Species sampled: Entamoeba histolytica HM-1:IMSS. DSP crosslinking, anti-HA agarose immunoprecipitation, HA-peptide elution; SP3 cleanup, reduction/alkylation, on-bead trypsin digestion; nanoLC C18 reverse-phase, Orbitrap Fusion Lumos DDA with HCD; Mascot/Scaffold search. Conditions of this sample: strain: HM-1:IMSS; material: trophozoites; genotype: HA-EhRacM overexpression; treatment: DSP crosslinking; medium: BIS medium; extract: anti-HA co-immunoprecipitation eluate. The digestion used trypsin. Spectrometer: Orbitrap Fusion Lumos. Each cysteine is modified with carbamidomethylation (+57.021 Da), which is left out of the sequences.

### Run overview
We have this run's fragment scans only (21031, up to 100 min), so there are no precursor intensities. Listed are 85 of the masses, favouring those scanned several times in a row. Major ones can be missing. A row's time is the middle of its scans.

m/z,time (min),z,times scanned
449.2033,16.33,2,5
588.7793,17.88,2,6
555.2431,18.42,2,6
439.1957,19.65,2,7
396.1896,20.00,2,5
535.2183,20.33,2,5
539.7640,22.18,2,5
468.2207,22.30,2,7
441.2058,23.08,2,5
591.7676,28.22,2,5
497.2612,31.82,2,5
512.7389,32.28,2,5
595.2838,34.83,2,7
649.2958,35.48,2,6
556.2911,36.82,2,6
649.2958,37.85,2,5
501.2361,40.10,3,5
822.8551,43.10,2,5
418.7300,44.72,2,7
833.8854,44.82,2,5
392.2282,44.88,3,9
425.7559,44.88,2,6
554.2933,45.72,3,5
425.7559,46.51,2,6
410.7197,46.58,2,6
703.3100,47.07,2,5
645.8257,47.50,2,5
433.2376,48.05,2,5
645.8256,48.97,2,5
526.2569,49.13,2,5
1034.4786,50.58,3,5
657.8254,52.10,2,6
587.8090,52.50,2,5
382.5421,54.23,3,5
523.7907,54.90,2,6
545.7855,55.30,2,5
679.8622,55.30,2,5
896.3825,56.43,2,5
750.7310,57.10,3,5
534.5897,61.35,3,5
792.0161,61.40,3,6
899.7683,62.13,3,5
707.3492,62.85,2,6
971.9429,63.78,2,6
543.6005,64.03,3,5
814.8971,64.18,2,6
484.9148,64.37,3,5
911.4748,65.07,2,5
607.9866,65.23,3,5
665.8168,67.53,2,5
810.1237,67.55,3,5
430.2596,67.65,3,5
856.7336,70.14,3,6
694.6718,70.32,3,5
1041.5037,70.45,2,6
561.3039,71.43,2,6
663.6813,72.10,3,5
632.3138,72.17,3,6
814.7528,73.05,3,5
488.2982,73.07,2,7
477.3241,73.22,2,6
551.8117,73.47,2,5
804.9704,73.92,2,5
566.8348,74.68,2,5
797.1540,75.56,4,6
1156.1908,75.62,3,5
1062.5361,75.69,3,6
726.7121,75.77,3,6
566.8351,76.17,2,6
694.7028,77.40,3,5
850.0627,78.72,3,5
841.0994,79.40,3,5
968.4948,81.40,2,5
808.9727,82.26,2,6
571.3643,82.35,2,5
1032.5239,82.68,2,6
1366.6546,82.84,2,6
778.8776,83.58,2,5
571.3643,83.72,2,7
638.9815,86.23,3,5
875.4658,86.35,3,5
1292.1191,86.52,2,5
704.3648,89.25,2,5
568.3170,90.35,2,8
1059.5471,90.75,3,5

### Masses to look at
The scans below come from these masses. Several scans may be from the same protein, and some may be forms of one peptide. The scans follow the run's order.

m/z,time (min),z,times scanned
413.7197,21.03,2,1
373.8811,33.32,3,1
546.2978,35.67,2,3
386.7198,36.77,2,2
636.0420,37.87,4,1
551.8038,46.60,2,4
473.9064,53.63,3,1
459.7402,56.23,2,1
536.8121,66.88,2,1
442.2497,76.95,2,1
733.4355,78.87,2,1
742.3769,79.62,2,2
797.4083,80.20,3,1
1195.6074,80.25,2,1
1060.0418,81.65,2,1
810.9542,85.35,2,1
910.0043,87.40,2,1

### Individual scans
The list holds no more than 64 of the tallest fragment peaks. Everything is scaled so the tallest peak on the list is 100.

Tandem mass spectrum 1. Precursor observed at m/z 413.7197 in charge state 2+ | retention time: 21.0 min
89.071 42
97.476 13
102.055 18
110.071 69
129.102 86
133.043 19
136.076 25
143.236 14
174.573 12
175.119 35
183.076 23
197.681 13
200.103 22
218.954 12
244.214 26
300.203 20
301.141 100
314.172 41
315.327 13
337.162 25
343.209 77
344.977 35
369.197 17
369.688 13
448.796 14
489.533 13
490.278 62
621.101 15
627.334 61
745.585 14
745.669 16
Marked peaks:
Imm-H	110.071
y1+	175.119
b2-NH3+	183.076
b2+	200.103
y5++	314.172
b3+	337.162
y3+	343.209
y6-NH3++	369.688
y4+	490.278
y5+	627.334
Top hit: AQHFPAR - 99%

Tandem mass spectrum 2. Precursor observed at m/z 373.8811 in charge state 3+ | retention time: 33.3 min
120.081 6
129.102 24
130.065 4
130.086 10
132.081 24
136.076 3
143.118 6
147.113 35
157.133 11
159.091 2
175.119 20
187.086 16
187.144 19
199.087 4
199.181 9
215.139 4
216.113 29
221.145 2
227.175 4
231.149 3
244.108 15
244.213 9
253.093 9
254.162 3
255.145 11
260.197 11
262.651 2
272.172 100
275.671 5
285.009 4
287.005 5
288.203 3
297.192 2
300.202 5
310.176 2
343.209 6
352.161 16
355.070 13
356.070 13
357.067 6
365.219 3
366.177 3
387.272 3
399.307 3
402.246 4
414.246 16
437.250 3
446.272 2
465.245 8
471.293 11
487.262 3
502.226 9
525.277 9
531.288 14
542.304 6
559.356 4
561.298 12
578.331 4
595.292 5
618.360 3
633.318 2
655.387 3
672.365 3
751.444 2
Marked peaks:
y1+	175.119
y2-H2O+	254.162
y2-NH3+	255.145
y2+	272.172
y3+	343.209
b3+	352.161
int DHI	366.177
y4+	414.246
a4+	437.250
b4+	465.245
y5-NH3+	525.277
y5+	542.304
b5+	578.331
y6+	655.387
y7-NH3+	751.444
Top hit: VDHIIQAAPR - 99%

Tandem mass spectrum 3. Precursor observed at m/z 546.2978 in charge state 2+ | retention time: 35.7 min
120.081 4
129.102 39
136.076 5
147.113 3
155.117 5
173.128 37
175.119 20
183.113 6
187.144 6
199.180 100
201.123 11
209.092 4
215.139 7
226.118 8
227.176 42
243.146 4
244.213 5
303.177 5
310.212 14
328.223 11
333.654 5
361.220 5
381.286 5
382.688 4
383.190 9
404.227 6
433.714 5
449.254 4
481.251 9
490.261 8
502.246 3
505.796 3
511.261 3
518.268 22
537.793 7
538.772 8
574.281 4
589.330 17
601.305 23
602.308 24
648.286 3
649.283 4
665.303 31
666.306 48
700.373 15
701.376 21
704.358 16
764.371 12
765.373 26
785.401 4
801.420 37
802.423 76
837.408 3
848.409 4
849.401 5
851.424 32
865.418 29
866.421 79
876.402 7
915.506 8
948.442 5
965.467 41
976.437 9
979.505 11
Marked peaks:
y1+	175.119
a2+	199.180
b2+	227.176
y2+	303.177
b3-H2O+	310.212
b3+	328.223
y6++	382.688
y3+	404.227
y4+	518.268
y5-CH4SO+	601.305
y5+	665.303
y6-CH4SO+	700.373
y6+	764.371
y7-CH4SO+	801.420
y7+	865.418
Top hit: LLTVM[Oxidation]NTQR - 99%

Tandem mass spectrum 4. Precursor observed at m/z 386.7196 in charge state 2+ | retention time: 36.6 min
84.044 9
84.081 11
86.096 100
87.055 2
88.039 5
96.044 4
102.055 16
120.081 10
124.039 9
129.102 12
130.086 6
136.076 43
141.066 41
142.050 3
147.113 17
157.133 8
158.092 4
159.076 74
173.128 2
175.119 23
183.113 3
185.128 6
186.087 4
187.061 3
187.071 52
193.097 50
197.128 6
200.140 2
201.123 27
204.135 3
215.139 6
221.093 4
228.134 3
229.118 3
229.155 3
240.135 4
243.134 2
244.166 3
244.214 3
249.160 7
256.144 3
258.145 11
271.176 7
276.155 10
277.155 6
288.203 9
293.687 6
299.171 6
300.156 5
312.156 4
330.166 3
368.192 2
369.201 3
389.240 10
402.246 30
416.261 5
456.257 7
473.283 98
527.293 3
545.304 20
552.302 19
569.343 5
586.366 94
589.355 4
Marked peaks:
Imm-E-H2O	84.044
Imm-L/I	86.096
Imm-N	87.055
Imm-E	102.055
int LA-CO	157.133
y1-NH3+	158.092
a2+	159.076
y1+	175.119
int LA	185.128
int AN	186.087
b2+	187.071
int NL-CO	200.140
int EL-CO	215.139
int NL	228.134
int EL	243.134
y2-NH3+	271.176
y2+	288.203
y5++	293.687
int LAN	299.171
b3+	300.156
y3+	402.246
y4-NH3+	456.257
y4+	473.283
y5-NH3+	569.343
y5+	586.366
Top hit: GELANLR - 99%

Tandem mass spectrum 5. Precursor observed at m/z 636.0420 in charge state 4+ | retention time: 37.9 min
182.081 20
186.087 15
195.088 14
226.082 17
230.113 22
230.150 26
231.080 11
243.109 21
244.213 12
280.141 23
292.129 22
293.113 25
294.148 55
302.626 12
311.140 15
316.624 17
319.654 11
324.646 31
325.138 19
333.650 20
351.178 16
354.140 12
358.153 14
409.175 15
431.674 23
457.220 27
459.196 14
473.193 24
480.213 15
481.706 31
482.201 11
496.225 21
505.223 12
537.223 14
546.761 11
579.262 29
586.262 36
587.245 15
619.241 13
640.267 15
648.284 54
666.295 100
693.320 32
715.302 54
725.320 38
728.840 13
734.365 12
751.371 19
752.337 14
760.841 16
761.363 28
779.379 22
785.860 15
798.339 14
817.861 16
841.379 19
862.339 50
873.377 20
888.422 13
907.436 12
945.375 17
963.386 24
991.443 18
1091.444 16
Marked peaks:
int AN	186.087
int HG	195.088
y2-CH4SO+	230.150
int QN	243.109
b3+	280.141
y2+	294.148
b7-H2O++	324.646
b7-NH3++	325.138
b7++	333.650
b4+	351.178
y3+	409.175
y4+	480.213
b11++	546.761
b6+	579.262
y11++	640.267
b7-H2O+	648.284
b7+	666.295
y13-CH4SO++	693.320
y13++	725.320
y14-CH4SO++	728.840
y7+	751.371
y14++	760.841
b8-H2O+	761.363
b8+	779.379
y15-CH4SO++	785.860
y15++	817.861
y16-NH3++	873.377
y8+	888.422
b9+	907.436
Top hit: AAHANNSIQNAGLDM[Oxidation]EHGTIADM[Oxidation]K - 99%

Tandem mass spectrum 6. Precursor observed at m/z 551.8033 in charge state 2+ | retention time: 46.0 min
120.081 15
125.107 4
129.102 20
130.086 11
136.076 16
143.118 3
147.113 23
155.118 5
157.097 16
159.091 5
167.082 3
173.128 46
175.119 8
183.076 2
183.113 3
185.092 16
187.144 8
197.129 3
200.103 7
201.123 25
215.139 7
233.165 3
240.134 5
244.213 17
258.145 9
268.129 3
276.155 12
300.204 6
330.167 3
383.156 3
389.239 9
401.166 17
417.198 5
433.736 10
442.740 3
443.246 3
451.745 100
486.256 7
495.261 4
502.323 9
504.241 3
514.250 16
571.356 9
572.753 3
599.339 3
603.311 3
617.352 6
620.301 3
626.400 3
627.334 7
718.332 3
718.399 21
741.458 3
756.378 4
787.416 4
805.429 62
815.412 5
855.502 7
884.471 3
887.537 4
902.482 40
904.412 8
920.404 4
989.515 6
Marked peaks:
y1-H2O+	129.102
y1-NH3+	130.086
y1+	147.113
int SP-CO	157.097
int SP-H2O	167.082
a2+	173.128
b2-H2O+	183.113
int SP	185.092
b2+	201.123
y2-H2O+	258.145
y2+	276.155
int TDI	330.167
y3+	389.239
int PSTD	401.166
int STDI	417.198
y8-H2O++	442.740
int TDII	443.246
y8++	451.745
b5+	486.256
y9++	495.261
y4+	502.323
int PSTDI	514.250
y5-H2O+	599.339
y5+	617.352
int PSTDII	627.334
y6+	718.399
y7-H2O+	787.416
y7+	805.429
y8-H2O+	884.471
y8+	902.482
y9+	989.515
Top hit: LSPSTDIIEK - 99%

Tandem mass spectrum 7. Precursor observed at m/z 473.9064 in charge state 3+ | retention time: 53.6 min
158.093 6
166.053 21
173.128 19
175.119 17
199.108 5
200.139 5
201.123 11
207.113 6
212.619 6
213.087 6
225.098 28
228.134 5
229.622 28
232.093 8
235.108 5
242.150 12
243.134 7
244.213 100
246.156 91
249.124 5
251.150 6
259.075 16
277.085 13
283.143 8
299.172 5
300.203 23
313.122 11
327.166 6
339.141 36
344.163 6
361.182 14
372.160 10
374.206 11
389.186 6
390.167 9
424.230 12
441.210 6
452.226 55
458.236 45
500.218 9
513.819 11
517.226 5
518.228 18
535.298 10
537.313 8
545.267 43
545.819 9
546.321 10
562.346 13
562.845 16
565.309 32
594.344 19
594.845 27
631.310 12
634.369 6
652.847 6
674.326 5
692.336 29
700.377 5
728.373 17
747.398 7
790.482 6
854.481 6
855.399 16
Marked peaks:
y1-NH3+	158.093
y1+	175.119
int NI-CO	200.139
int FS-CO	207.113
int PD	213.087
b2+	225.098
int NI	228.134
y4++	229.622
int FS	235.108
y2+	246.156
b3+	339.141
y3+	361.182
a4+	424.230
y4-NH3+	441.210
b4+	452.226
y4+	458.236
a5+	537.313
y5+	545.267
b5+	565.309
y6-H2O+	674.326
y6+	692.336
a6+	700.377
b6+	728.373
y7+	855.399
Top hit: SHNIIYFSPDAR - 99%

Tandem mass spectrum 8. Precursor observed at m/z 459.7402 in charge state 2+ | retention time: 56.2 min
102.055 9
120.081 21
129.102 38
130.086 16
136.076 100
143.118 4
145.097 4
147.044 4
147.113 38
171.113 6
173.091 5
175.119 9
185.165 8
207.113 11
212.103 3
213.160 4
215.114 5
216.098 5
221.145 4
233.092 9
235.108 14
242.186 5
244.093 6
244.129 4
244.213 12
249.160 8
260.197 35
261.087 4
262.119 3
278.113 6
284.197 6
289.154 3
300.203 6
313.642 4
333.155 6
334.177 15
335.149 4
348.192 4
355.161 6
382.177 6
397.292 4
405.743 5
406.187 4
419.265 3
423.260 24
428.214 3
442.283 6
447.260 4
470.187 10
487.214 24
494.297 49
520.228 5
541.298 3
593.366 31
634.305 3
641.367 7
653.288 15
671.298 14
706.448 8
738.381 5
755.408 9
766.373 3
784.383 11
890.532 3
Marked peaks:
Imm-F	120.081
y1-H2O+	129.102
y1-NH3+	130.086
Imm-Y	136.076
y1+	147.113
int AY-CO	207.113
int AY	235.108
y2-H2O+	242.186
y2+	260.197
b2-NH3+	261.087
int NF	262.119
b2+	278.113
int NFA	333.155
int AYI	348.192
int FAY	382.177
y3+	423.260
y4+	494.297
y5+	641.367
y6-NH3+	738.381
y6+	755.408
Top hit: YNFAYIK - 99%

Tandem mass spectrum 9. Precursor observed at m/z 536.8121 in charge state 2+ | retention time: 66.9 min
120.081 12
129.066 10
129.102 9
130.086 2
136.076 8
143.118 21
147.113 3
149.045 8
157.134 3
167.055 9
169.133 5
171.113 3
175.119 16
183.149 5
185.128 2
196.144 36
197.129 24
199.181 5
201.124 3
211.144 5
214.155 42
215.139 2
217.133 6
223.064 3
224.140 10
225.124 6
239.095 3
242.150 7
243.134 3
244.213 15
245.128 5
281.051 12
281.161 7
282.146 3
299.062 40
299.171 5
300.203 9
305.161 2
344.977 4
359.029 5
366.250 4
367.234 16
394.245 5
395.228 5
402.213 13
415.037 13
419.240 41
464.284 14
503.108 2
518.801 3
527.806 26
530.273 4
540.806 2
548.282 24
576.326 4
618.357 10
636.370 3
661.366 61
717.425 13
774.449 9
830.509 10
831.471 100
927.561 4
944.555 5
Marked peaks:
Imm-F	120.081
int IG-CO	143.118
int IG	171.113
y1+	175.119
a2+	214.155
int IE-CO	215.139
int PF-CO	217.133
b2-H2O+	224.140
b2-NH3+	225.124
b2+	242.150
int IE	243.134
int PF	245.128
b3-H2O+	281.161
b3-NH3+	282.146
b3+	299.171
y2-NH3+	305.161
b4-H2O+	394.245
b4-NH3+	395.228
y3-NH3+	402.213
y3+	419.240
prec-H2O++	527.806
y4-H2O+	530.273
y4+	548.282
b6-H2O+	636.370
y5+	661.366
y6+	774.449
y7+	831.471
y8+	944.555
Top hit: QIGIIEPFR - 99%

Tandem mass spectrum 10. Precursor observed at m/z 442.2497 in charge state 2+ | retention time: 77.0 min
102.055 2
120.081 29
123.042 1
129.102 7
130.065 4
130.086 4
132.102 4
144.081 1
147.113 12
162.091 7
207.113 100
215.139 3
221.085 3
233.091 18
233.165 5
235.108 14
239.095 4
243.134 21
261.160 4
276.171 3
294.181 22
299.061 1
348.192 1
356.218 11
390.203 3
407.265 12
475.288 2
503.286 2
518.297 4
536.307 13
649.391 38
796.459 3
Marked peaks:
Imm-E	102.055
Imm-F	120.081
y1-H2O+	129.102
y1-NH3+	130.086
y1+	147.113
a2+	207.113
int LE-CO	215.139
int FL-CO	233.165
b2+	235.108
int LE	243.134
int FL	261.160
y2-H2O+	276.171
y2+	294.181
b3+	348.192
int LEL	356.218
int FLE	390.203
y3+	407.265
int FLEL	503.286
y4-H2O+	518.297
y4+	536.307
y5+	649.391
y6+	796.459
Top hit: SFLELFK - 99%

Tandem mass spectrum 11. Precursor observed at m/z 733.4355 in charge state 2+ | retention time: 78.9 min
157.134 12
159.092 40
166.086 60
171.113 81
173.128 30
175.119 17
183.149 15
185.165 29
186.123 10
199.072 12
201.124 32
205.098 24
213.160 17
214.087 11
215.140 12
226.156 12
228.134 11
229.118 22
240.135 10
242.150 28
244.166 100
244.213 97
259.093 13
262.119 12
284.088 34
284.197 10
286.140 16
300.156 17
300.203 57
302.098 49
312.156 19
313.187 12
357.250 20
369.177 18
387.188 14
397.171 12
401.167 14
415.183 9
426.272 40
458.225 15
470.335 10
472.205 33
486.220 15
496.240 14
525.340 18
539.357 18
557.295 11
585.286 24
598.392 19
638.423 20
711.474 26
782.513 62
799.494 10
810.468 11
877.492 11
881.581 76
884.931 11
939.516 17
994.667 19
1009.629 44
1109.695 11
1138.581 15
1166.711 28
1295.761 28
Marked peaks:
b2+	171.113
y2-H2O+	226.156
y2+	244.166
int EGD-H2O	284.088
int IVA	284.197
int VEG	286.140
b3+	300.156
int EGD	302.098
int ALQ	313.187
y3+	357.250
int VEGD	401.167
int EGDI	415.183
int ALQL	426.272
y4+	470.335
b5+	472.205
a6+	557.295
b6+	585.286
y5+	598.392
y6+	711.474
y7+	782.513
y8+	881.581
y9+	994.667
y10+	1109.695
y11+	1166.711
y12+	1295.761
Top hit: AVEGDIVALQLLPK - 99%

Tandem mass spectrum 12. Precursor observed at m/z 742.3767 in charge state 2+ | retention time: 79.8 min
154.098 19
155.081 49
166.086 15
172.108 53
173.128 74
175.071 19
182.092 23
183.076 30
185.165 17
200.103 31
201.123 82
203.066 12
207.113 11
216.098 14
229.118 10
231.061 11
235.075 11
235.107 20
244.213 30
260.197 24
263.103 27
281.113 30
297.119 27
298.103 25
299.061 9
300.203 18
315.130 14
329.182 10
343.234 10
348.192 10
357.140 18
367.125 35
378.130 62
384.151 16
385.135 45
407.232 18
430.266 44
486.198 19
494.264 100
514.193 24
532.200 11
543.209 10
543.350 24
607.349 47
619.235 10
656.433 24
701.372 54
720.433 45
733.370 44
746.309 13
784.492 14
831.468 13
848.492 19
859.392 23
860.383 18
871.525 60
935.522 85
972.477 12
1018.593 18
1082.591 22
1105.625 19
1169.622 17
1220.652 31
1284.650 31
Marked peaks:
a2+	172.108
int IS-CO	173.128
int DS-CO	175.071
b2-H2O+	182.092
b2-NH3+	183.076
b2+	200.103
int IS	201.123
int DS	203.066
int SF-CO	207.113
int SQ	216.098
int SM[Oxidation]	235.075
int SF	235.107
y2+	260.197
b3-H2O+	297.119
b3-NH3+	298.103
b3+	315.130
int SQL	329.182
y3-CH4SO+	343.234
b4-H2O+	384.151
b4-NH3+	385.135
y3+	407.232
y4-CH4SO+	430.266
y4+	494.264
b5-NH3+	532.200
y5-CH4SO+	543.350
y5+	607.349
b6-NH3+	619.235
y6-CH4SO+	656.433
y6+	720.433
prec-H2O++	733.370
b7-H2O+	746.309
y7-CH4SO+	784.492
y7-NH3+	831.468
y7+	848.492
b8-H2O+	859.392
b8-NH3+	860.383
y8-CH4SO+	871.525
y8+	935.522
b9-H2O+	972.477
y9-CH4SO+	1018.593
y9+	1082.591
y10-CH4SO+	1105.625
y10+	1169.622
y11-CH4SO+	1220.652
y11+	1284.650
Top hit: QADSFSQLISM[Oxidation]LK - 99%

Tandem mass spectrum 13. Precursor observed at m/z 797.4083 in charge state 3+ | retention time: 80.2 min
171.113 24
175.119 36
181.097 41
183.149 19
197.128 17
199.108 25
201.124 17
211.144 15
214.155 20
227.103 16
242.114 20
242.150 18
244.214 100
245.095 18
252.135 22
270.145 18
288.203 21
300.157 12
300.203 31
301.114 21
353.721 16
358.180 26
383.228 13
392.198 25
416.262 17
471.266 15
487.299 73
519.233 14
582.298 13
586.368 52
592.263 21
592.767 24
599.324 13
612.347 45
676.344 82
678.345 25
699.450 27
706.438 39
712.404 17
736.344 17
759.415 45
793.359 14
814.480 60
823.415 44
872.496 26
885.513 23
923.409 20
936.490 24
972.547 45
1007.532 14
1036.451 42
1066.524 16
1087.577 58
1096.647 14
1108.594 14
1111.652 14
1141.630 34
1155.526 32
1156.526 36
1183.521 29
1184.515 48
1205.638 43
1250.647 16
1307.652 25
Marked peaks:
y1+	175.119
a2+	214.155
b2+	242.150
y2+	288.203
int IAD	300.157
int ADN	301.114
int LPM[Oxidation]	358.180
y3+	416.262
int LPM[Oxidation]I	471.266
y4+	487.299
b5-NH3+	582.298
y5+	586.368
b5+	599.324
y6+	699.450
b6+	712.404
y7+	814.480
y8+	885.513
y9+	972.547
b10-NH3+	1066.524
y10+	1087.577
y11+	1250.647
y12+	1307.652
Top hit: QLPM[Oxidation]IIADNAGYDSADLVAQLR - 99%

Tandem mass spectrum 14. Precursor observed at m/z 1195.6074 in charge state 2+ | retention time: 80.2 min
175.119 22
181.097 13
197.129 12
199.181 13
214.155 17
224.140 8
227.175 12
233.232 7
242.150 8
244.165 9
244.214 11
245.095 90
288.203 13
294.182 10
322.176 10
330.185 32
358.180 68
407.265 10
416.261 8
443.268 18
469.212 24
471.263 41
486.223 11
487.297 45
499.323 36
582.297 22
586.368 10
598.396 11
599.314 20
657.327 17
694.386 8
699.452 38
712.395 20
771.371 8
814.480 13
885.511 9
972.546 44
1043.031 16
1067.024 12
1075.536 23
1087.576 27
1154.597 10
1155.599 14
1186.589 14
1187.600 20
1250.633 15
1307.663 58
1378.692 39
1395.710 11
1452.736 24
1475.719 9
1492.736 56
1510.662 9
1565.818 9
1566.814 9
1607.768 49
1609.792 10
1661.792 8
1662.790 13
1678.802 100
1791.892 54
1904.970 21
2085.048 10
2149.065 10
The same neutral mass as scan 13, at another charge and at about the same time. Recurring here: scan 13's y5+, y6+, y7+, y8+, y9+, y10+, y11+ and y12+.
Marked peaks:
y1+	175.119
int II-CO	199.181
a2+	214.155
b2-H2O+	224.140
int II	227.175
b2+	242.150
int PM[Oxidation]	245.095
y2+	288.203
b3-NH3+	322.176
int LPM[Oxidation]	358.180
y3+	416.261
b4-NH3+	469.212
int LPM[Oxidation]I	471.263
y4+	487.297
b5-NH3+	582.297
y5+	586.368
b5+	599.314
int PM[Oxidation]IIAD	657.327
b6-H2O+	694.386
y6+	699.452
y7+	814.480
y8+	885.511
y9+	972.546
y10+	1087.576
prec-H2O++	1186.589
y11+	1250.633
y12+	1307.663
y13+	1378.692
y14-NH3+	1475.719
y14+	1492.736
y15+	1607.768
y16-NH3+	1661.792
y16-NH3+ M+1	1662.790
y16+	1678.802
y17+	1791.892
y18+	1904.970
y20-CH4SO+	2085.048
y20+	2149.065
Top hit: QLPM[Oxidation]IIADNAGYDSADLVAQLR - 99%

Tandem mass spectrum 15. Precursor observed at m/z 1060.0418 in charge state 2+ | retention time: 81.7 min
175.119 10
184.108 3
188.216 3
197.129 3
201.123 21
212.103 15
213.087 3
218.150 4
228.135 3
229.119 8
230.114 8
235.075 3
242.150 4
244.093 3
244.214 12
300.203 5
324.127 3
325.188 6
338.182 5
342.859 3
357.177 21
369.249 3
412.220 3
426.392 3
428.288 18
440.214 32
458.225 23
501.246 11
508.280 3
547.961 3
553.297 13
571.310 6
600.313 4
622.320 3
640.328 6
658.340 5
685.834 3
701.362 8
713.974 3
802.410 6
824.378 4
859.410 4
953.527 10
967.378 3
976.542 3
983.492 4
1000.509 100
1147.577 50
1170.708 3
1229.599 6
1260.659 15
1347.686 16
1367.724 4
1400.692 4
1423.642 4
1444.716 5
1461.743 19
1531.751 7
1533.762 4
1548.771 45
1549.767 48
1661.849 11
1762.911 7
Marked peaks:
y1+	175.119
a2+	201.123
int QT-H2O	212.103
b2+	229.119
int QT	230.114
int IQ	242.150
y2+	338.182
b3+	357.177
b4-H2O+	440.214
b4+	458.225
y3+	501.246
b5-H2O+	553.297
b5+	571.310
y4+	600.313
y10-NH3++	622.320
b6-H2O+	640.328
b6+	658.340
y5+	701.362
y6+	802.410
b8+	859.410
y8-NH3+	983.492
y8+	1000.509
y9+	1147.577
y10+	1260.659
y11+	1347.686
b13-H2O+	1400.692
y12-NH3+	1444.716
y12+	1461.743
y13-NH3+	1531.751
y13+	1548.771
y13+ M+1	1549.767
y14+	1661.849
y15+	1762.911
Top hit: DIQTLSNSLFPTTTVYYR - 99%

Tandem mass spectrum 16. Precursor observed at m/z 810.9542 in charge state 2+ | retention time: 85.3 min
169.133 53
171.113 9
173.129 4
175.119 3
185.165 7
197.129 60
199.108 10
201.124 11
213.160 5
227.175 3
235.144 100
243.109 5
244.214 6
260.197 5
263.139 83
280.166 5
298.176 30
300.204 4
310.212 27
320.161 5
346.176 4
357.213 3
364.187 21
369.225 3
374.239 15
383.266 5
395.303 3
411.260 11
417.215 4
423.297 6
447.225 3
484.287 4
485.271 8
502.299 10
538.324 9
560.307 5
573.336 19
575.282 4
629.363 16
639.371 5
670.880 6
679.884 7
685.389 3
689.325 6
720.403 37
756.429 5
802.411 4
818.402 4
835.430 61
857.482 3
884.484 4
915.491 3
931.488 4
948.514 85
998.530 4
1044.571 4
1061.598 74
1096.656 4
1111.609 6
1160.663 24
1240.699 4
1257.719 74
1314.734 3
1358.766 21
Marked peaks:
int PV-CO	169.133
int TP-CO	171.113
int VT-CO	173.129
int VI-CO	185.165
int PV	197.129
int TP	199.108
int VT	201.124
int VI	213.160
int IL	227.175
a2+	235.144
int QN	243.109
y2+	260.197
b2+	263.139
int VTP-H2O	280.166
int VTP	298.176
int PVI	310.212
b3-H2O+	346.176
y3-NH3+	357.213
b3+	364.187
y3+	374.239
int TPVI	411.260
int PVIL	423.297
int LDFA	447.225
y4-H2O+	484.287
y4-NH3+	485.271
y4+	502.299
int PVILD	538.324
b5+	560.307
y5+	573.336
y11++	629.363
y12-H2O++	670.880
y12++	679.884
int PVILDF	685.389
y6+	720.403
y7-NH3+	818.402
y7+	835.430
y8-NH3+	931.488
y8+	948.514
y9-NH3+	1044.571
y9+	1061.598
y10+	1160.663
y11-NH3+	1240.699
y11+	1257.719
y12+	1358.766
Top hit: YVTPVILDFAQNLK - 99%

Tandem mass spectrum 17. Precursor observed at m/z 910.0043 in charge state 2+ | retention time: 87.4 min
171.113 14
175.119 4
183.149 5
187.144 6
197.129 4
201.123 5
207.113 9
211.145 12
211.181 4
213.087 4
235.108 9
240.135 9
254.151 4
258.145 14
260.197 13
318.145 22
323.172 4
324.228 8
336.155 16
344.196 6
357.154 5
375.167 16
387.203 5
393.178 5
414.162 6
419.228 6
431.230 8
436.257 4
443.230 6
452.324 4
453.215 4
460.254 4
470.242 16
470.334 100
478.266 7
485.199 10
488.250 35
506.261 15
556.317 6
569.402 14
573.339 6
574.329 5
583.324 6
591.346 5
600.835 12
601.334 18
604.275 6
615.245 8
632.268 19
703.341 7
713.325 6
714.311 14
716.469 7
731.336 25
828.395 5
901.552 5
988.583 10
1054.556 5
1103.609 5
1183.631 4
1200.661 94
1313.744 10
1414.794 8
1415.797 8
Marked peaks:
b2+	171.113
int LP-CO	183.149
int VP	197.129
int IS	201.123
int SF-CO	207.113
int LP	211.145
int PD	213.087
int SF	235.108
b3-H2O+	240.135
b3+	258.145
y2+	260.197
int SFT-H2O	318.145
int PLL	324.228
int SFT	336.155
int FVP	344.196
b4-H2O+	387.203
int PDSN	414.162
y4-H2O+	452.324
y4+	470.334
a5+	478.266
int PDSNA	485.199
b5-H2O+	488.250
b5+	506.261
y5+	569.402
y11++	600.835
b6-H2O+	601.334
int PDSNAF	632.268
y6+	716.469
y8+	901.552
y9+	988.583
y10+	1103.609
y11-NH3+	1183.631
y11+	1200.661
y12+	1313.744
y13+	1414.794
y13+ M+1	1415.797
Top hit: GISFTLPDSNAFVPLLK - 99%

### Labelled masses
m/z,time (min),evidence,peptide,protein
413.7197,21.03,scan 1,AQHFPAR,"60S ribosomal protein L35, putative (C4MB46)"
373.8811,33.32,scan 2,VDHIIQAAPR,CCT-beta (C4LVH2)
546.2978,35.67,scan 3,LLTVM[Oxidation]NTQR,"60S ribosomal protein L35, putative (C4MB46)"
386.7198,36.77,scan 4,GELANLR,"60S ribosomal protein L35, putative (C4MB46)"
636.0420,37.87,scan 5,AAHANNSIQNAGLDM[Oxidation]EHGTIADM[Oxidation]K,CCT-beta (C4LVH2)
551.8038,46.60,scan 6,LSPSTDIIEK,Dolichyl-diphosphooligosaccharide--protein glycosyltransferase 48 kDa subunit (C4LV77)
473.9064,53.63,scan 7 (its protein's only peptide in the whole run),SHNIIYFSPDAR,Uncharacterized protein (B1N535) (rests on one peptide)
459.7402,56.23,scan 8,YNFAYIK,Dolichyl-diphosphooligosaccharide--protein glycosyltransferase 48 kDa subunit (C4LV77)
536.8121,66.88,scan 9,QIGIIEPFR,CCT-beta (C4LVH2)
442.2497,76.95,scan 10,SFLELFK,Dolichyl-diphosphooligosaccharide--protein glycosyltransferase 48 kDa subunit (C4LV77)
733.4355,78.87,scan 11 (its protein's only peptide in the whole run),AVEGDIVALQLLPK,Ribosomal RNA-processing protein 44 (C4MAJ9) (rests on one peptide)
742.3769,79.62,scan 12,QADSFSQLISM[Oxidation]LK,Dolichyl-diphosphooligosaccharide--protein glycosyltransferase 48 kDa subunit (C4LV77)
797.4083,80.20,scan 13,QLPM[Oxidation]IIADNAGYDSADLVAQLR,CCT-beta (C4LVH2)
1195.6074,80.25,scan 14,QLPM[Oxidation]IIADNAGYDSADLVAQLR,CCT-beta (C4LVH2)
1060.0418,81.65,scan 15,DIQTLSNSLFPTTTVYYR,Dolichyl-diphosphooligosaccharide--protein glycosyltransferase 48 kDa subunit (C4LV77)
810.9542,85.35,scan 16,YVTPVILDFAQNLK,Dolichyl-diphosphooligosaccharide--protein glycosyltransferase 48 kDa subunit (C4LV77)
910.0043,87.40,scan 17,GISFTLPDSNAFVPLLK,Dolichyl-diphosphooligosaccharide--protein glycosyltransferase 48 kDa subunit (C4LV77)

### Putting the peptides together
- Scans 1, 3 and 4: 3 peptides of 60S ribosomal protein L35, putative (EHI_042720, C4MB46). These scans cover residues 15-21, 46-54 and 100-106 of its 112 residues.
- Scans 2, 5, 9, 13 and 14: 4 peptides of CCT-beta (EHI_103270, C4LVH2). These scans cover residues 446-500 and 519-528 of its 533 residues.
- Scans 6, 8, 10, 12, 15, 16 and 17: 7 peptides of Dolichyl-diphosphooligosaccharide--protein glycosyltransferase 48 kDa subunit (EHI_183010, C4LV77). These scans cover residues 31-43, 78-84, 112-118, 121-165 and 275-288 of its 376 residues.